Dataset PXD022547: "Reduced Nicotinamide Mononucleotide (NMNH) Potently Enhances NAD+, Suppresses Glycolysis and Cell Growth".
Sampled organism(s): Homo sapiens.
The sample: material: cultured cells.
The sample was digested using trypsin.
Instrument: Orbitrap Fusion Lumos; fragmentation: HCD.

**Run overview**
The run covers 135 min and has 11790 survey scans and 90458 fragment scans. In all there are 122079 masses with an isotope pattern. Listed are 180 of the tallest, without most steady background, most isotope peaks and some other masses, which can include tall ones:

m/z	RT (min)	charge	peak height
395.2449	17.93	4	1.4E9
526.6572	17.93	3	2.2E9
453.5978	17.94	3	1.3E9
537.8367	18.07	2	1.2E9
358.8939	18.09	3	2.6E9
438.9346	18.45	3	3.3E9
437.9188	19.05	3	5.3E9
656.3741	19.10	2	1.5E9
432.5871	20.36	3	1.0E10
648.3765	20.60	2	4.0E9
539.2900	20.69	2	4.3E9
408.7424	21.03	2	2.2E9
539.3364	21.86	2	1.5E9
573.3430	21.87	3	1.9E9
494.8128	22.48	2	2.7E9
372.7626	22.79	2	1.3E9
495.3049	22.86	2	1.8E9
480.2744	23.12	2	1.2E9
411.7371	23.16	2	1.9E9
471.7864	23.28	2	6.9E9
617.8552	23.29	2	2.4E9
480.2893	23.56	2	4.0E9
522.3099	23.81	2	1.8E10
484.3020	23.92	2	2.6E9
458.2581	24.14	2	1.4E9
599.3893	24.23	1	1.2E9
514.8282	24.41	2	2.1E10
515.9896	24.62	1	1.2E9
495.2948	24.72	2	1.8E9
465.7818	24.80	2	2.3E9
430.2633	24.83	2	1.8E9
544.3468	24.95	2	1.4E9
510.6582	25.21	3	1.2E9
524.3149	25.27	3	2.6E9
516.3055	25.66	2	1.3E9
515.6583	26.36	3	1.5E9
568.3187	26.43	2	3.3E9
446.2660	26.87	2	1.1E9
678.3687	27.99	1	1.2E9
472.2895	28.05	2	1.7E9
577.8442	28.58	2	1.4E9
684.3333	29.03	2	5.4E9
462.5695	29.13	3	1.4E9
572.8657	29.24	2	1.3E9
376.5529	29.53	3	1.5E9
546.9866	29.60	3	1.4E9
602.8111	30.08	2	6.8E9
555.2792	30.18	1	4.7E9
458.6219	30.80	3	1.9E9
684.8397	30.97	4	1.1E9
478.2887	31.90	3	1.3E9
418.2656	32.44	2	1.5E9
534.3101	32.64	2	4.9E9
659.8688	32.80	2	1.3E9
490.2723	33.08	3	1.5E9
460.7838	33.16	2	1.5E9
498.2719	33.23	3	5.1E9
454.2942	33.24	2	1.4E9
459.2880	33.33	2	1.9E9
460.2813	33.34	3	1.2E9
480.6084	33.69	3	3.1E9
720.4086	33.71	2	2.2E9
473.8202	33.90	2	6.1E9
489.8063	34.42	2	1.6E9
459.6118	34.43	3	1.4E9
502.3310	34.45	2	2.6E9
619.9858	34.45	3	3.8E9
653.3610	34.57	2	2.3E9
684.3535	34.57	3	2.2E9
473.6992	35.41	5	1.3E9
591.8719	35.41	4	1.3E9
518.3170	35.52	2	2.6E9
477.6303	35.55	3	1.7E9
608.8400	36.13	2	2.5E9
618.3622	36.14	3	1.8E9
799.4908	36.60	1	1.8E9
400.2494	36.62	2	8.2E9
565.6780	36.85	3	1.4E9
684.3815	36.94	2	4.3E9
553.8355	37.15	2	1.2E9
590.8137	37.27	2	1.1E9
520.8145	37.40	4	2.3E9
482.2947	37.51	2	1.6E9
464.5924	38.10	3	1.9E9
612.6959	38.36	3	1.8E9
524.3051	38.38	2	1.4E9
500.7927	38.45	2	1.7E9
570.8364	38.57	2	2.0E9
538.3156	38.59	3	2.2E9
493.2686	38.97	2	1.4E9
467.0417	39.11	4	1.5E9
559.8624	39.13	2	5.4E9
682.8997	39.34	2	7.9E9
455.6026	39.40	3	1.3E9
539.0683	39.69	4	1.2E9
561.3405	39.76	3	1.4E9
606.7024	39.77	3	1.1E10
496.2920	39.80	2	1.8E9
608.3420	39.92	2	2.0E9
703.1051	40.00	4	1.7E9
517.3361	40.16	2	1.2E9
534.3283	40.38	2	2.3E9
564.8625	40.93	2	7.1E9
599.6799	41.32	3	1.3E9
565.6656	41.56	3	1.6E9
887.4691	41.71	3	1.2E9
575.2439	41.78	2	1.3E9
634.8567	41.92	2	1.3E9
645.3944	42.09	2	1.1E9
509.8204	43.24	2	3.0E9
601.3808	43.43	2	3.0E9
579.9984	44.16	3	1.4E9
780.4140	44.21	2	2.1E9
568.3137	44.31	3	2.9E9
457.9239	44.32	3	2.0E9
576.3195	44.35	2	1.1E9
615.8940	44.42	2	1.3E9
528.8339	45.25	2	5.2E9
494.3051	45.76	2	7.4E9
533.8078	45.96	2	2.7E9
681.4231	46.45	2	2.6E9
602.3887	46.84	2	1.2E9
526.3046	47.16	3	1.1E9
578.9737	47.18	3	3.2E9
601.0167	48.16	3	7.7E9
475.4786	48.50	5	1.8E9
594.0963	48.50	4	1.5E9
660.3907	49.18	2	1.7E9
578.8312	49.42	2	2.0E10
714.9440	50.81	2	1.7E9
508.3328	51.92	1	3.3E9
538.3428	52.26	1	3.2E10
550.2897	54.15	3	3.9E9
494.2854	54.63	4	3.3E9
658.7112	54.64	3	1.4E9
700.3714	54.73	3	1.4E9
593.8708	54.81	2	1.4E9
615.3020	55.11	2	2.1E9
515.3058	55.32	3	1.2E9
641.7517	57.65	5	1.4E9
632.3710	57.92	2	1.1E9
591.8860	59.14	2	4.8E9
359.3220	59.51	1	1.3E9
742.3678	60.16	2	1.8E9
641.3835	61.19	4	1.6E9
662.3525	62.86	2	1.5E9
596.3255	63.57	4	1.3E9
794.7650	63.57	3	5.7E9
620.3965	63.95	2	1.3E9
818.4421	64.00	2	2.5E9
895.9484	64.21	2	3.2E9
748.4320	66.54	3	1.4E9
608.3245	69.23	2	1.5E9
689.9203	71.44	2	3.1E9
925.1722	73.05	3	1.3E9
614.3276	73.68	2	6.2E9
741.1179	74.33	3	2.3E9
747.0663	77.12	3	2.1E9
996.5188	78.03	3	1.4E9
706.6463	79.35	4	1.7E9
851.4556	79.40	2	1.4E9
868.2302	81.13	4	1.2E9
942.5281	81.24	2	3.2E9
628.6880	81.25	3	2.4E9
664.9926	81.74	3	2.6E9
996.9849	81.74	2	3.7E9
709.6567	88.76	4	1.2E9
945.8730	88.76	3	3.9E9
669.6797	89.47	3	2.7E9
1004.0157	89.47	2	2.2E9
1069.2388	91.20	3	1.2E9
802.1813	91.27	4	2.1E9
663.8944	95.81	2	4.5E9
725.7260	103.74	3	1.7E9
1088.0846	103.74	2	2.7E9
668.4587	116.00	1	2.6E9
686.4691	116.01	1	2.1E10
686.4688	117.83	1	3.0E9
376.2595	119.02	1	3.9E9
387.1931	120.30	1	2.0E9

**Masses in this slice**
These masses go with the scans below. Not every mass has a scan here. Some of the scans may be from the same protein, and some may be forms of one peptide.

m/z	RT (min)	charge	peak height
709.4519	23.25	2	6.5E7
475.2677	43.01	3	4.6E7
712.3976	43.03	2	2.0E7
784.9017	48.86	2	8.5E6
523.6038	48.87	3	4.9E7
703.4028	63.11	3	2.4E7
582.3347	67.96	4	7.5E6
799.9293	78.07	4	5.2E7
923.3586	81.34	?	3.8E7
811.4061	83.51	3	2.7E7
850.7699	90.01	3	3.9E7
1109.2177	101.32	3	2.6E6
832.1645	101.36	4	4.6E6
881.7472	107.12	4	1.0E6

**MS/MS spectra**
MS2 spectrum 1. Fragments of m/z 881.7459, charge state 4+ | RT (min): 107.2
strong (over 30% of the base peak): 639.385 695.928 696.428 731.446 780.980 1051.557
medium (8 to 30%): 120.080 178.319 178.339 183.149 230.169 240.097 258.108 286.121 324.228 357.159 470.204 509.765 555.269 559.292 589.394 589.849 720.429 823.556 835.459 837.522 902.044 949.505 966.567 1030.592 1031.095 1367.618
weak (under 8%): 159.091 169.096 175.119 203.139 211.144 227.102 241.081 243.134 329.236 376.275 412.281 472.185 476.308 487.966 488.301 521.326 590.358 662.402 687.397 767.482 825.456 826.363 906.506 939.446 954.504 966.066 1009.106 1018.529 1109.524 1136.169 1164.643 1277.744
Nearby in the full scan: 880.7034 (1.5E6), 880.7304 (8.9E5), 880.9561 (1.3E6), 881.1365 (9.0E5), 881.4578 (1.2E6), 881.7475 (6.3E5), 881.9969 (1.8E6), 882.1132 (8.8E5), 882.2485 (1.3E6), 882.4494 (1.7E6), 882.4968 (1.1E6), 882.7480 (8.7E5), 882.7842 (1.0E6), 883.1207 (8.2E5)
Proposed sequence: (tmt)-K(tmt)HVPEEVLAVLEQEPIILPAWDPMGALA (fairly confident, 90%)
Protein: Bleomycin hydrolase (BLMH, Q13867)
Ions assigned:
* 159.091 = W immonium
* 169.096 = int PA
* 183.149 = int PI-CO
* 203.139 = y2
* 211.144 = int PI
* 227.102 = int PE
* 230.169 = whole tag
* 240.097 = int EQ-H2O
* 243.134 = int LE
* 258.108 = int EQ
* 286.121 = int PMG
* 324.228 = int PII
* 357.159 = int PMGA
* 412.281 = b3^2
* 470.204 = int PAWD
* 487.966 = b9^3
* 488.301 = b9^3 isotope
* 559.292 = y6
* 589.849 = b6^2
* 639.385 = b7^2
* 687.397 = b14^3
* 695.928 = b8^2
* 696.428 = b8^2 isotope
* 731.446 = b9^2
* 780.980 = b10^2
* 823.556 = b3
* 837.522 = b11^2
* 902.044 = b12^2
* 966.066 = b13^2
* 966.567 = b13^2 isotope
* 1030.592 = b14^2
* 1031.095 = b14^2 isotope

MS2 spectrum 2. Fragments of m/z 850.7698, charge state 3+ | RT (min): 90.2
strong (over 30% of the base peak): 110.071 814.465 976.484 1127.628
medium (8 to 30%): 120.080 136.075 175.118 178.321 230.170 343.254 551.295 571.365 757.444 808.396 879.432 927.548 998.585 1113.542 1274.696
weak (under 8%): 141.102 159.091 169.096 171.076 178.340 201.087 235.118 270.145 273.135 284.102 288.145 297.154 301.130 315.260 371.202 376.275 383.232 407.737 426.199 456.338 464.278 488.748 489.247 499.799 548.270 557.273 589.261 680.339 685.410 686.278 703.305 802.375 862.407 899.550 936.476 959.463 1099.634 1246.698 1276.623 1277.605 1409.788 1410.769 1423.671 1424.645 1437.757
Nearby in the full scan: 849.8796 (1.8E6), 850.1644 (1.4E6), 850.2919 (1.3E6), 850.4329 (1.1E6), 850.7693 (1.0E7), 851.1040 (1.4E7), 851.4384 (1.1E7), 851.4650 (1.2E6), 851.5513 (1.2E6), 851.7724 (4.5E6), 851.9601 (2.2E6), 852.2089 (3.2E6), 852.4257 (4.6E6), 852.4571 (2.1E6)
Proposed sequence: (tmt)-LIDWGLAEFYHPAQEYNVR (confident, 99%)
Protein: Casein kinase II subunit alpha' (CSNK2A2, P19784)
Ions assigned:
* 110.071 = H immonium
* 120.080 = F immonium
* 136.075 = Y immonium
* 141.102 = int PA-CO
* 159.091 = W immonium
* 169.096 = int PA
* 175.118 = y1
* 201.087 = int AE
* 230.170 = whole tag
* 235.118 = int HP
* 273.135 = int YH-CO
* 297.154 = int PAQ
* 301.130 = int YH
* 315.260 = a1
* 343.254 = b1
* 371.202 = y3-NH3
* 426.199 = int PAQE
* 456.338 = b2
* 488.748 = y8^2
* 548.270 = y9-H2O^2
* 551.295 = y4
* 557.273 = y9^2
* 571.365 = b3
* 589.261 = int PAQEY
* 680.339 = y5
* 703.305 = int PAQEYN
* 757.444 = b4
* 808.396 = y6
* 814.465 = b5
* 862.407 = y7-NH3
* 879.432 = y7
* 899.550 = a6
* 927.548 = b6
* 959.463 = y8-NH3
* 976.484 = y8
* 998.585 = b7
* 1099.634 = a8
* 1113.542 = y9
* 1127.628 = b8
* 1246.698 = a9
* 1274.696 = b9
* 1423.671 = y11
* 1437.757 = b10

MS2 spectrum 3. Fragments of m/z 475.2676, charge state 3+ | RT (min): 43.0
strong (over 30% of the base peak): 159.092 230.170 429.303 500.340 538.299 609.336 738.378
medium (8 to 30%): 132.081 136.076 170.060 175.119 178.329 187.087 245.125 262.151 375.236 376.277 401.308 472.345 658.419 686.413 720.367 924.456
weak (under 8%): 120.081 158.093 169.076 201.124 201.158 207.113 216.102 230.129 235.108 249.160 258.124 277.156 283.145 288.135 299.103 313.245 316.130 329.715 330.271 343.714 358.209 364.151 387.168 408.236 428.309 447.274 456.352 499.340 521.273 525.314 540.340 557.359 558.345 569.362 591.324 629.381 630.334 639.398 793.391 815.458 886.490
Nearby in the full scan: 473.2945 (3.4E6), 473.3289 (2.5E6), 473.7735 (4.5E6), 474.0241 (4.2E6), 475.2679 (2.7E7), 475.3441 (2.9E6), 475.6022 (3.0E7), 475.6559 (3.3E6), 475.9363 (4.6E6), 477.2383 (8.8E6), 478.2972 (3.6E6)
Proposed sequence: K(tmt)AAWEAYLSR (fairly confident, 95%)
Protein: Uridine 5'-monophosphate synthase (UMPS, P11172)
Ions assigned:
* 136.076 = Y immonium
* 158.093 = y1-NH3
* 159.092 = W immonium
* 175.119 = y1
* 201.124 = int LS
* 207.113 = int AY-CO
* 230.129 = int AW-CO
* 230.170 = whole tag
* 235.108 = int AY
* 245.125 = y2-NH3
* 249.160 = int YL-CO
* 258.124 = int AW
* 262.151 = y2
* 277.156 = int YL
* 288.135 = int WE-CO
* 316.130 = int WE
* 330.271 = a1
* 343.714 = b4^2
* 358.209 = y3-NH3
* 364.151 = int EAY
* 375.236 = y3
* 387.168 = int AWE
* 401.308 = a2
* 408.236 = b5^2
* 429.303 = b2
* 472.345 = a3
* 500.340 = b3
* 521.273 = y4-NH3
* 538.299 = y4
* 591.324 = y5-H2O
* 609.336 = y5
* 686.413 = b4
* 720.367 = y6-H2O
* 738.378 = y6
* 815.458 = b5
* 924.456 = y7

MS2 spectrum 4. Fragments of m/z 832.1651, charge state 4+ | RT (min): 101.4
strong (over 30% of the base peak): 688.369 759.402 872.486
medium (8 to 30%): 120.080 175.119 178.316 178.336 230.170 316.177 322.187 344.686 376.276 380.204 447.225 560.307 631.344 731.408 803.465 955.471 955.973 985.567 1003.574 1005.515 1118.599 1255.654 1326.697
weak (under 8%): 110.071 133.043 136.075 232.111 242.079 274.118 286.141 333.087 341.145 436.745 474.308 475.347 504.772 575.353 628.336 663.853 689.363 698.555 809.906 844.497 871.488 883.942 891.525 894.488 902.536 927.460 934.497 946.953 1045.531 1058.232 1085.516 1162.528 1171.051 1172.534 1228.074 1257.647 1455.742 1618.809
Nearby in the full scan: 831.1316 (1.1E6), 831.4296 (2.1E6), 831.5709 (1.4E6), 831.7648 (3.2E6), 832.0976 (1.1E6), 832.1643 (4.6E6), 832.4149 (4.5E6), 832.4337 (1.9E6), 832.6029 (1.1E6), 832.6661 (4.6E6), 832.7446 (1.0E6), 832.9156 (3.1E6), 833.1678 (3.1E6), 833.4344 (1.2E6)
Proposed sequence: (tmt)-GC(cam)LAGALLGDC(cam)VGSFYEAHDTVDLTSVLR (confident, 99%)
Protein: ADP-ribosylhydrolase ARH3 (ADPRS, Q9NX46)
Ions assigned:
* 110.071 = H immonium
* 120.080 = F immonium
* 133.043 = C(cam) immonium
* 136.075 = Y immonium
* 175.119 = y1
* 230.170 = whole tag
* 286.141 = int LGD
* 333.087 = int GDC(cam)
* 447.225 = b2
* 474.308 = y4
* 560.307 = b3
* 575.353 = y5
* 628.336 = y11^2
* 631.344 = b4
* 663.853 = y12^2
* 688.369 = b5
* 731.408 = a6
* 759.402 = b6
* 803.465 = y7
* 809.906 = y14^2
* 844.497 = a7
* 872.486 = b7
* 902.536 = y8
* 946.953 = y17-NH3^2
* 955.471 = y17^2
* 955.973 = y17^2 isotope
* 985.567 = b8
* 1003.574 = y9
* 1118.599 = y10
* 1162.528 = y21-NH3^2
* 1171.051 = y21^2
* 1255.654 = y11
* 1326.697 = y12
* 1455.742 = y13
* 1618.809 = y14

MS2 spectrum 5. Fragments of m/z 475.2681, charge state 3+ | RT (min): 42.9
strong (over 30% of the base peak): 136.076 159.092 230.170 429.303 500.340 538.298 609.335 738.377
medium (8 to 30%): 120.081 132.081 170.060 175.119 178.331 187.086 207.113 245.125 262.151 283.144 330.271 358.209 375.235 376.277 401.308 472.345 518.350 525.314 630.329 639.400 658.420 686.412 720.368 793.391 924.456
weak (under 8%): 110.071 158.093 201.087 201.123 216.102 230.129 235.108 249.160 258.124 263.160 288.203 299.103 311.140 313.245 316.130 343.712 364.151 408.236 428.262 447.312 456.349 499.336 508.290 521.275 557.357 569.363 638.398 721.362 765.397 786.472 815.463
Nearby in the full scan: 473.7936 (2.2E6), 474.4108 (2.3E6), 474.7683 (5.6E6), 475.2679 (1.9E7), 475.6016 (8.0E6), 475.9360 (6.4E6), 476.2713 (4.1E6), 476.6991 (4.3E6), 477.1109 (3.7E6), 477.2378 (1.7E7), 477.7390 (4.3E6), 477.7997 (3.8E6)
Same precursor as scan 3 and at about the same time. The peaks in common include that scan's b5^2, y1, y2, y3, y4, y5, y6 and y7.
Proposed sequence: K(tmt)AAWEAYLSR (fairly confident, 95%)
Protein: Uridine 5'-monophosphate synthase (UMPS, P11172)
Ions assigned:
* 136.076 = Y immonium
* 158.093 = y1-NH3
* 159.092 = W immonium
* 175.119 = y1
* 201.087 = int EA
* 201.123 = int LS
* 207.113 = int AY-CO
* 230.129 = int AW-CO
* 230.170 = whole tag
* 235.108 = int AY
* 245.125 = y2-NH3
* 258.124 = int AW
* 262.151 = y2
* 316.130 = int WE
* 330.271 = a1
* 343.712 = b4^2
* 358.209 = y3-NH3
* 364.151 = int EAY
* 375.235 = y3
* 401.308 = a2
* 408.236 = b5^2
* 429.303 = b2
* 472.345 = a3
* 500.340 = b3
* 521.275 = y4-NH3
* 538.298 = y4
* 609.335 = y5
* 658.420 = a4
* 686.412 = b4
* 720.368 = y6-H2O
* 738.377 = y6
* 815.463 = b5
* 924.456 = y7

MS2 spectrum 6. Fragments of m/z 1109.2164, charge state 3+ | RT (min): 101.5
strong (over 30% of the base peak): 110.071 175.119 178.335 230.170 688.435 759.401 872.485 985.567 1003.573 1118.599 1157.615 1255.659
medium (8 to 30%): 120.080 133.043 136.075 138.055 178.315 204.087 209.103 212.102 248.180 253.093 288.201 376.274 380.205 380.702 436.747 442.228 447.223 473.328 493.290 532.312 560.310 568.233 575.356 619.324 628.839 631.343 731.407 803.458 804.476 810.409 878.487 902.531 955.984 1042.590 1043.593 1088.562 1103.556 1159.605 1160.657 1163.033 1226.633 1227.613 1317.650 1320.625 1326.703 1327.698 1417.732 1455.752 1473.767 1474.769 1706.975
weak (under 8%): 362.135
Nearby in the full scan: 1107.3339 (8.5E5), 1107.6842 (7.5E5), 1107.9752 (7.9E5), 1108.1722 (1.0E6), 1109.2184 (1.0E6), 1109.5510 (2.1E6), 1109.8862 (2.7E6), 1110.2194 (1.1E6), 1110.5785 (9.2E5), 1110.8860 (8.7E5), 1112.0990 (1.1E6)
The same neutral mass as scan 4, at another charge and at about the same time. Shared peaks include that scan's y5, y7, y8, y9, y10, y11, y12 and y13.
Proposed sequence: (tmt)-GC(cam)LAGALLGDC(cam)VGSFYEAHDTVDLTSVLR (confident, 99%)
Protein: ADP-ribosylhydrolase ARH3 (ADPRS, Q9NX46)
Ions assigned:
* 110.071 = H immonium
* 120.080 = F immonium
* 133.043 = C(cam) immonium
* 136.075 = Y immonium
* 175.119 = y1
* 209.103 = int AH
* 230.170 = whole tag
* 253.093 = int HD
* 288.201 = y2
* 447.223 = b2
* 493.290 = y9-H2O^2
* 532.312 = a3
* 560.310 = b3
* 575.356 = y5
* 619.324 = y11-H2O^2
* 631.343 = b4
* 688.435 = y6
* 731.407 = a6
* 759.401 = b6
* 803.458 = y7
* 872.485 = b7
* 902.531 = y8
* 985.567 = b8
* 1003.573 = y9
* 1042.590 = b9
* 1043.593 = b9 isotope
* 1103.556 = p-NH3^3
* 1118.599 = y10
* 1157.615 = b10
* 1255.659 = y11
* 1317.650 = b11
* 1326.703 = y12
* 1327.698 = y12 isotope
* 1455.752 = y13

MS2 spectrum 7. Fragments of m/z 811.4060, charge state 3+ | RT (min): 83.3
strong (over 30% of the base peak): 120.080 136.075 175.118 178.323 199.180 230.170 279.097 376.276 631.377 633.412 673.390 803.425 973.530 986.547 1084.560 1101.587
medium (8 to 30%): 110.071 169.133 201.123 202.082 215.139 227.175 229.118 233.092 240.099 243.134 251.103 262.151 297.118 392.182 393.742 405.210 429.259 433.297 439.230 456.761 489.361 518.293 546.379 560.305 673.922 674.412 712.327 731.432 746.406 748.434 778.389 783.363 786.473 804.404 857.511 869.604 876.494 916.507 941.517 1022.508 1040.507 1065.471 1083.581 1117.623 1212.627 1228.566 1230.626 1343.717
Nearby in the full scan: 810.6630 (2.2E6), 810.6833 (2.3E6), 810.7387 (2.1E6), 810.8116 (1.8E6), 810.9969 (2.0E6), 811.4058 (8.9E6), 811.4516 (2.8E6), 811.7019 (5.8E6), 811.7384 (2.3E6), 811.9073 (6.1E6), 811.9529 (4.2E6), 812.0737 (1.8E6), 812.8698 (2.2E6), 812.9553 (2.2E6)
Proposed sequence: (tmt)-GC(cam)LLIAEMSSTGSLATGDYTR (confident, 99%)
Protein: Uridine 5'-monophosphate synthase (UMPS, P11172)
Ions assigned:
* 136.075 = Y immonium
* 175.118 = y1
* 230.170 = whole tag
* 392.182 = y7^2
* 439.230 = y3
* 560.305 = b3
* 673.390 = b4
* 712.327 = y6
* 783.363 = y7
* 786.473 = b5
* 857.511 = b6
* 986.547 = b7
* 1040.507 = y10
* 1228.566 = y12

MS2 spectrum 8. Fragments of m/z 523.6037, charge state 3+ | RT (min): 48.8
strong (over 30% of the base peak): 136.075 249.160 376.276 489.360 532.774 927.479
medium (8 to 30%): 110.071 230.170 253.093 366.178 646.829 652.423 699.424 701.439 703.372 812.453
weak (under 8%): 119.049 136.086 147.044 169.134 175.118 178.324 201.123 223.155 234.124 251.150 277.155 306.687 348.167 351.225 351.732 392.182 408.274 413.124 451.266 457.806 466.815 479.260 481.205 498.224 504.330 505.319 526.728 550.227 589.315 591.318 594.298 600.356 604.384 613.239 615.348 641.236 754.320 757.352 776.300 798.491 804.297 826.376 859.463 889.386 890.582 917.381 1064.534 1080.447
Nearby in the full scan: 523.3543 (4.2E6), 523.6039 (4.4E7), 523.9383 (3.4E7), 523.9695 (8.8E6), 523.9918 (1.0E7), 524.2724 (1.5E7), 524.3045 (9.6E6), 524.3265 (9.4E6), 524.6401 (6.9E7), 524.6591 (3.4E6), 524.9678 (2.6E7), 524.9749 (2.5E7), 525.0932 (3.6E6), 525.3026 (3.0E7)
Proposed sequence: YLDLHDC(cam)YLK(tmt) (confident, 99%)
Protein: Splicing factor 3A subunit 3 (SF3A3, Q12874)
Ions assigned:
* 110.071 = H immonium
* 136.075 = Y immonium
* 223.155 = int LH-CO
* 230.170 = whole tag
* 249.160 = a2
* 251.150 = int LH
* 253.093 = int HD
* 277.155 = b2
* 366.178 = int DLH
* 376.276 = y1
* 392.182 = b3
* 413.124 = int HDC(cam)
* 479.260 = int LDLH
* 481.205 = int DLHD
* 489.360 = y2
* 532.774 = y6^2
* 589.315 = y7^2
* 646.829 = y8^2
* 652.423 = y3
* 703.372 = y9^2
* 757.352 = b6
* 812.453 = y4
* 889.386 = a7
* 917.381 = b7
* 927.479 = y5
* 1064.534 = y6
* 1080.447 = b8

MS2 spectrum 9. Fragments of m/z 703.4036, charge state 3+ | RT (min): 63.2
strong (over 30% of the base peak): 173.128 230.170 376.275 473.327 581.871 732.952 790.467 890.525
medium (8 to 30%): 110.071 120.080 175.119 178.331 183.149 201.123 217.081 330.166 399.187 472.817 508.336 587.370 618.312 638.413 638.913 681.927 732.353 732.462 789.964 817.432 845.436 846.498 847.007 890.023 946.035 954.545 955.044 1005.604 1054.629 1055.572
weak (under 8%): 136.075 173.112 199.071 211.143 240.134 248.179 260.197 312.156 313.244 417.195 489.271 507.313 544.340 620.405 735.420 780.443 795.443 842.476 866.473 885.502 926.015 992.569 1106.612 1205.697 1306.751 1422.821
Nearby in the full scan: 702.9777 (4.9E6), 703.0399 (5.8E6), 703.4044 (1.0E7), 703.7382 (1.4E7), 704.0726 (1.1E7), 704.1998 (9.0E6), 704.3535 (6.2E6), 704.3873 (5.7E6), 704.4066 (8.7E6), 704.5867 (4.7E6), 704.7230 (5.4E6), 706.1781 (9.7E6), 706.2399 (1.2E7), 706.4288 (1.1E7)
Proposed sequence: SLESLDTSLFAK(tmt)NPK(tmt) (confident, 99%)
Protein: Splicing factor 3A subunit 3 (SF3A3, Q12874)
Ions assigned:
* 120.080 = F immonium
* 173.128 = a2
* 199.071 = int ES-H2O
* 201.123 = b2
* 217.081 = int ES
* 230.170 = whole tag
* 312.156 = b3-H2O
* 330.166 = b3
* 376.275 = y1
* 399.187 = b4-H2O
* 417.195 = b4
* 472.817 = y4^2
* 473.327 = y2
* 508.336 = y5^2
* 581.871 = y6^2
* 587.370 = y3
* 638.413 = y7^2
* 638.913 = y7^2 isotope
* 681.927 = y8^2
* 789.964 = y10^2
* 890.023 = y12^2
* 946.035 = y13-NH3^2
* 954.545 = y13^2
* 955.044 = y13^2 isotope

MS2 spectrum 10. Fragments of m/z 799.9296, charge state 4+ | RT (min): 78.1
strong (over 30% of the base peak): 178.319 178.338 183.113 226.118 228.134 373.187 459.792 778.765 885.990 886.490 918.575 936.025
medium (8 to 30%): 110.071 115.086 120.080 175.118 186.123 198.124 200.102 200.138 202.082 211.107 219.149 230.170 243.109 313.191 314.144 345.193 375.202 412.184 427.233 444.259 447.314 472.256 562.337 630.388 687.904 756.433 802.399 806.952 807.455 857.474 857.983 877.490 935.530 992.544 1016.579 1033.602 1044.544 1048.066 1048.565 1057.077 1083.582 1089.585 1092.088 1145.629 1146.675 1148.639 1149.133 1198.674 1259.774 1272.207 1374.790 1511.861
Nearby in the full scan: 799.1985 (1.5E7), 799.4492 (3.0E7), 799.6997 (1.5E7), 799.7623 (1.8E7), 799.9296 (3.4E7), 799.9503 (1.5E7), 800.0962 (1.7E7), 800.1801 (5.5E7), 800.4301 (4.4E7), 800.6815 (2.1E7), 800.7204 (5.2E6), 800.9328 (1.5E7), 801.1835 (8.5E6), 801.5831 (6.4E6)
Proposed sequence: LNSDPQFVLAQNVGTTHDLLDIC(cam)LK(tmt)R (confident, 99%)
Protein: Bleomycin hydrolase (BLMH, Q13867)
Ions assigned:
* 110.071 = H immonium
* 120.080 = F immonium
* 175.118 = y1
* 198.124 = int PQ-CO
* 200.102 = int AQ
* 200.138 = a2
* 202.082 = int NS
* 211.107 = b2-NH3
* 226.118 = int PQ
* 228.134 = b2
* 230.170 = whole tag
* 243.109 = int QN
* 314.144 = int AQN
* 373.187 = int PQF
* 375.202 = int QFV
* 412.184 = b4-H2O
* 427.233 = int LAQN
* 459.792 = y5^2
* 472.256 = int PQFV
* 630.388 = y8^2
* 687.904 = y9^2
* 756.433 = y10^2
* 806.952 = y11^2
* 807.455 = y11^2 isotope
* 857.474 = y12^2
* 857.983 = y12^2 isotope
* 877.490 = y13-NH3^2
* 885.990 = y13^2
* 886.490 = y13^2 isotope
* 918.575 = y5
* 935.530 = y14^2
* 936.025 = y14^2 isotope
* 992.544 = y15^2
* 1016.579 = y6-NH3
* 1033.602 = y6
* 1048.066 = y16-NH3^2
* 1048.565 = y16-NH3^2 isotope
* 1083.582 = y17-NH3^2
* 1092.088 = y17^2
* 1146.675 = y7
* 1148.639 = y18^2
* 1149.133 = y18^2 isotope
* 1259.774 = y8
* 1374.790 = y9
* 1511.861 = y10

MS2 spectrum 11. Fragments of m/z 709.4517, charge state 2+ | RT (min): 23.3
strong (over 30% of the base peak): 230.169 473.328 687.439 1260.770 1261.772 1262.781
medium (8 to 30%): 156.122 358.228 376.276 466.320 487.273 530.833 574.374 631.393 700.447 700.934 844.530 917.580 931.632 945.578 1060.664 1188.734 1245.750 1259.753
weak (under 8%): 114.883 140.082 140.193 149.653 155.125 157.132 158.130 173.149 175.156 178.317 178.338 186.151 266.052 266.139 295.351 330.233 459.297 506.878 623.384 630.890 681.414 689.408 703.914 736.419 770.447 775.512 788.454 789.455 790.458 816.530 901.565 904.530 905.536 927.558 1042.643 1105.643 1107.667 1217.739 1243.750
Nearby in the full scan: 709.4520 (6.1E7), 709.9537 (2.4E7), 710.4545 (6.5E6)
Proposed sequence: none found

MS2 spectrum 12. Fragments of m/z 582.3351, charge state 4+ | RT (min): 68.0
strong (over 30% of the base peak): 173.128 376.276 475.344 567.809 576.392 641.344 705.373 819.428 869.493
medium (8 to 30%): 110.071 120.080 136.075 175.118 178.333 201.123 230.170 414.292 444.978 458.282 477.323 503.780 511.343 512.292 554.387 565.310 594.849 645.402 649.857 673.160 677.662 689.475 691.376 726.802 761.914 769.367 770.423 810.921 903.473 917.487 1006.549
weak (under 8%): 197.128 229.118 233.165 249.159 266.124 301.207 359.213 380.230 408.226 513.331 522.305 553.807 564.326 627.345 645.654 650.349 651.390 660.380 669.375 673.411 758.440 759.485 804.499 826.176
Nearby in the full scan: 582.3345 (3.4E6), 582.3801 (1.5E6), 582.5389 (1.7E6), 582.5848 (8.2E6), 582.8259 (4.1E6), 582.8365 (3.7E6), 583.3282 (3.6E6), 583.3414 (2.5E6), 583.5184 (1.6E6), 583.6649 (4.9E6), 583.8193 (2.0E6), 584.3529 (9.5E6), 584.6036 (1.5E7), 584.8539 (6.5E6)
Proposed sequence: (tmt)-EVPNTVHQFQLDITVK(tmt) (confident, 99%)
Protein: NADH dehydrogenase [ubiquinone] 1 alpha subcomplex subunit 6 (NDUFA6, P56556)
Ions assigned:
* 110.071 = H immonium
* 120.080 = F immonium
* 173.128 = int TV-CO
* 197.128 = int VP
* 201.123 = int TV
* 229.118 = int LD
* 230.170 = whole tag
* 266.124 = int HQ
* 359.213 = b1
* 376.276 = y1
* 458.282 = b2
* 475.344 = y2
* 503.780 = b7^2
* 567.809 = b8^2
* 576.392 = y3
* 641.344 = b9^2
* 669.375 = b4
* 689.475 = y4
* 705.373 = b10^2
* 761.914 = b11^2
* 770.423 = b5
* 804.499 = y5
* 810.921 = b12-NH3^2
* 819.428 = b12^2
* 869.493 = b6
* 917.487 = b14-H2O^2
* 1006.549 = b7

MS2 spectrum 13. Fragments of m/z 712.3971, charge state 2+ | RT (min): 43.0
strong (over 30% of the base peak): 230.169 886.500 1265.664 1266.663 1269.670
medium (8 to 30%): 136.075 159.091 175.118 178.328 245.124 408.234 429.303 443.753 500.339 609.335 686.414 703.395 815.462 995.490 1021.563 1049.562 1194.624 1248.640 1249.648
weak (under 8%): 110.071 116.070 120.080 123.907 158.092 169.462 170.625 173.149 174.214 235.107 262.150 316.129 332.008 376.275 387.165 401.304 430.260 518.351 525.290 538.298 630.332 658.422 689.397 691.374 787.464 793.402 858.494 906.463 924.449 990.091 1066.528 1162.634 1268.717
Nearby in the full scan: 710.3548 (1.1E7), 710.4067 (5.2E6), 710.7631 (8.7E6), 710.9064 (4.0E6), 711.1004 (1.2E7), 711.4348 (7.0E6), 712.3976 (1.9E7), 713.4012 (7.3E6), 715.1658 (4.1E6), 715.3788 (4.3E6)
The same neutral mass as scan 3, at another charge and at about the same time. A modification may sit on another residue here, which would move the fragments between the two sites. The peaks in common include scan 3's b4, b5, b5^2, y1, y2, y4, y5 and y7.
Proposed sequence: (tmt)-KAAWEAYLSR (leaning, 70%) or K(tmt)AAWEAYLSR (doubtful, 25%)
Positional isomers that this scan does not fully resolve.
Protein: Uridine 5'-monophosphate synthase (UMPS, P11172)
Ions assigned (first sequence):
* 136.075 = Y immonium
* 158.092 = y1-NH3
* 159.091 = W immonium
* 175.118 = y1
* 230.169 = whole tag
* 235.107 = int AY
* 245.124 = y2-NH3
* 262.150 = y2
* 316.129 = int WE
* 387.165 = int AWE
* 401.304 = a2
* 408.234 = b5^2
* 429.303 = b2
* 443.753 = b6^2
* 500.339 = b3
* 525.290 = b7^2
* 538.298 = y4
* 609.335 = y5
* 658.422 = a4
* 686.414 = b4
* 703.395 = p-H2O^2
* 787.464 = a5
* 815.462 = b5
* 886.500 = b6
* 924.449 = y7
* 995.490 = y8
* 1021.563 = a7
* 1049.562 = b7
* 1066.528 = y9
* 1162.634 = b8

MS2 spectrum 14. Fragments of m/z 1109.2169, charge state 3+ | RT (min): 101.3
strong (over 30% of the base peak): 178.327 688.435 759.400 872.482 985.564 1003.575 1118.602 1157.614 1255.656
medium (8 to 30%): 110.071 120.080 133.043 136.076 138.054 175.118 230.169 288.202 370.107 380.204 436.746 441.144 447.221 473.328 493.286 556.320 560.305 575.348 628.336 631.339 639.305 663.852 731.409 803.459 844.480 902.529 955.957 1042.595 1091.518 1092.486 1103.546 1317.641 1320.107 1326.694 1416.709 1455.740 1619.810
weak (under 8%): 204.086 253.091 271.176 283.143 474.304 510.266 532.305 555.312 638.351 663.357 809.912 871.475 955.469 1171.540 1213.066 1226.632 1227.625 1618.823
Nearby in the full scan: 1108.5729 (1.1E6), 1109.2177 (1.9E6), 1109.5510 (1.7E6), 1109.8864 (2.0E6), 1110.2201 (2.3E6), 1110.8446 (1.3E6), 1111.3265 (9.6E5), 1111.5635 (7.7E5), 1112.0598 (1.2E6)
The same precursor as scan 6 and at about the same time. Recurring here: scan 6's y6, y7, y8, y9, y10, y11, y12 and y13.
Proposed sequence: (tmt)-GC(cam)LAGALLGDC(cam)VGSFYEAHDTVDLTSVLR (confident, 99%)
Protein: ADP-ribosylhydrolase ARH3 (ADPRS, Q9NX46)
Ions assigned:
* 110.071 = H immonium
* 120.080 = F immonium
* 133.043 = C(cam) immonium
* 136.076 = Y immonium
* 175.118 = y1
* 230.169 = whole tag
* 253.091 = int HD
* 271.176 = y2-NH3
* 288.202 = y2
* 447.221 = b2
* 474.304 = y4
* 493.286 = y9-H2O^2
* 532.305 = a3
* 560.305 = b3
* 575.348 = y5
* 628.336 = y11^2
* 631.339 = b4
* 663.852 = y12^2
* 688.435 = y6
* 731.409 = a6
* 759.400 = b6
* 803.459 = y7
* 809.912 = y14^2
* 872.482 = b7
* 902.529 = y8
* 955.469 = y17^2
* 985.564 = b8
* 1003.575 = y9
* 1042.595 = b9
* 1103.546 = p-NH3^3
* 1118.602 = y10
* 1157.614 = b10
* 1255.656 = y11
* 1317.641 = b11
* 1326.694 = y12
* 1416.709 = b12
* 1455.740 = y13

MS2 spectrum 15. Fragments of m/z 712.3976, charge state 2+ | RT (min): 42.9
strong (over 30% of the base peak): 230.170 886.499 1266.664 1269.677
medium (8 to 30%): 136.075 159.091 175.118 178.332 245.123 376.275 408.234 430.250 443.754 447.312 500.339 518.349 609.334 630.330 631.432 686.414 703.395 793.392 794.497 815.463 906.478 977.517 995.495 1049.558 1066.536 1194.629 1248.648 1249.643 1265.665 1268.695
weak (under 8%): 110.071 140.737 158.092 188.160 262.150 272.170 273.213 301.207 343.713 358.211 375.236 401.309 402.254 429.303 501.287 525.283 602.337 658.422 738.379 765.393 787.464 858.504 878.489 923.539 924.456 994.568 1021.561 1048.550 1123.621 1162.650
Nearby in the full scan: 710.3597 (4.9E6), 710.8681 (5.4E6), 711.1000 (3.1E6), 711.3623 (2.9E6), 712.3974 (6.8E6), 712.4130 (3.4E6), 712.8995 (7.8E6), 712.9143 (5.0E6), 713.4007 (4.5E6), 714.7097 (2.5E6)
The same neutral mass as scan 3, at another charge and at about the same time. A modification may sit on another residue here, which would move the fragments between the two sites. The peaks in common include scan 3's b5, b5^2, y1, y2, y3, y5, y6 and y7.
Proposed sequence: (tmt)-KAAWEAYLSR (leaning, 80%) or K(tmt)AAWEAYLSR (doubtful, 20%)
Positional isomers that this scan does not fully resolve.
Protein: Uridine 5'-monophosphate synthase (UMPS, P11172)
Ions assigned (first sequence):
* 136.075 = Y immonium
* 158.092 = y1-NH3
* 159.091 = W immonium
* 175.118 = y1
* 230.170 = whole tag
* 245.123 = y2-NH3
* 262.150 = y2
* 358.211 = y3-NH3
* 375.236 = y3
* 401.309 = a2
* 408.234 = b5^2
* 429.303 = b2
* 443.754 = b6^2
* 500.339 = b3
* 525.283 = b7^2
* 609.334 = y5
* 658.422 = a4
* 686.414 = b4
* 703.395 = p-H2O^2
* 738.379 = y6
* 787.464 = a5
* 815.463 = b5
* 858.504 = a6
* 886.499 = b6
* 924.456 = y7
* 995.495 = y8
* 1021.561 = a7
* 1049.558 = b7
* 1066.536 = y9
* 1162.650 = b8

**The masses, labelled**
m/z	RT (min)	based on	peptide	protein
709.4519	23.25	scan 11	unknown	-
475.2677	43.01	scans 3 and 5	K(tmt)AAWEAYLSR	UMPS
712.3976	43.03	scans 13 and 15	(tmt)-KAAWEAYLSR (site uncertain)	UMPS
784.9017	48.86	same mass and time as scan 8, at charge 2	YLDLHDC(cam)YLK(tmt)	SF3A3
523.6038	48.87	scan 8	YLDLHDC(cam)YLK(tmt)	SF3A3
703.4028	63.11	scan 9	SLESLDTSLFAK(tmt)NPK(tmt)	SF3A3
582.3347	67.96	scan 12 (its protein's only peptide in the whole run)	(tmt)-EVPNTVHQFQLDITVK(tmt)	NDUFA6 (rests on one peptide)
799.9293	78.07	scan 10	LNSDPQFVLAQNVGTTHDLLDIC(cam)LK(tmt)R	BLMH
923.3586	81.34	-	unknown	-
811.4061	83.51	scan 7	(tmt)-GC(cam)LLIAEMSSTGSLATGDYTR	UMPS
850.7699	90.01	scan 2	(tmt)-LIDWGLAEFYHPAQEYNVR	CSNK2A2
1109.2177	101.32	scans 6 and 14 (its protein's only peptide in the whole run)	(tmt)-GC(cam)LAGALLGDC(cam)VGSFYEAHDTVDLTSVLR	ADPRS (rests on one peptide)
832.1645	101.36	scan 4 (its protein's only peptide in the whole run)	(tmt)-GC(cam)LAGALLGDC(cam)VGSFYEAHDTVDLTSVLR	ADPRS (rests on one peptide)
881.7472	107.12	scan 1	(tmt)-K(tmt)HVPEEVLAVLEQEPIILPAWDPMGALA	BLMH

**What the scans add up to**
- Scans 1 and 10: 2 peptides of Bleomycin hydrolase (BLMH, Q13867). These scans cover residues 18-43 and 427-454 of its 455 residues.
- Scans 3, 5, 7, 13 and 15: 2 peptides of Uridine 5'-monophosphate synthase (UMPS, P11172). These scans cover residues 364-384 and 468-477 of its 480 residues.
- Scans 8 and 9: 2 peptides of Splicing factor 3A subunit 3 (SF3A3, Q12874). These scans cover residues 139-148 and 292-306 of its 501 residues.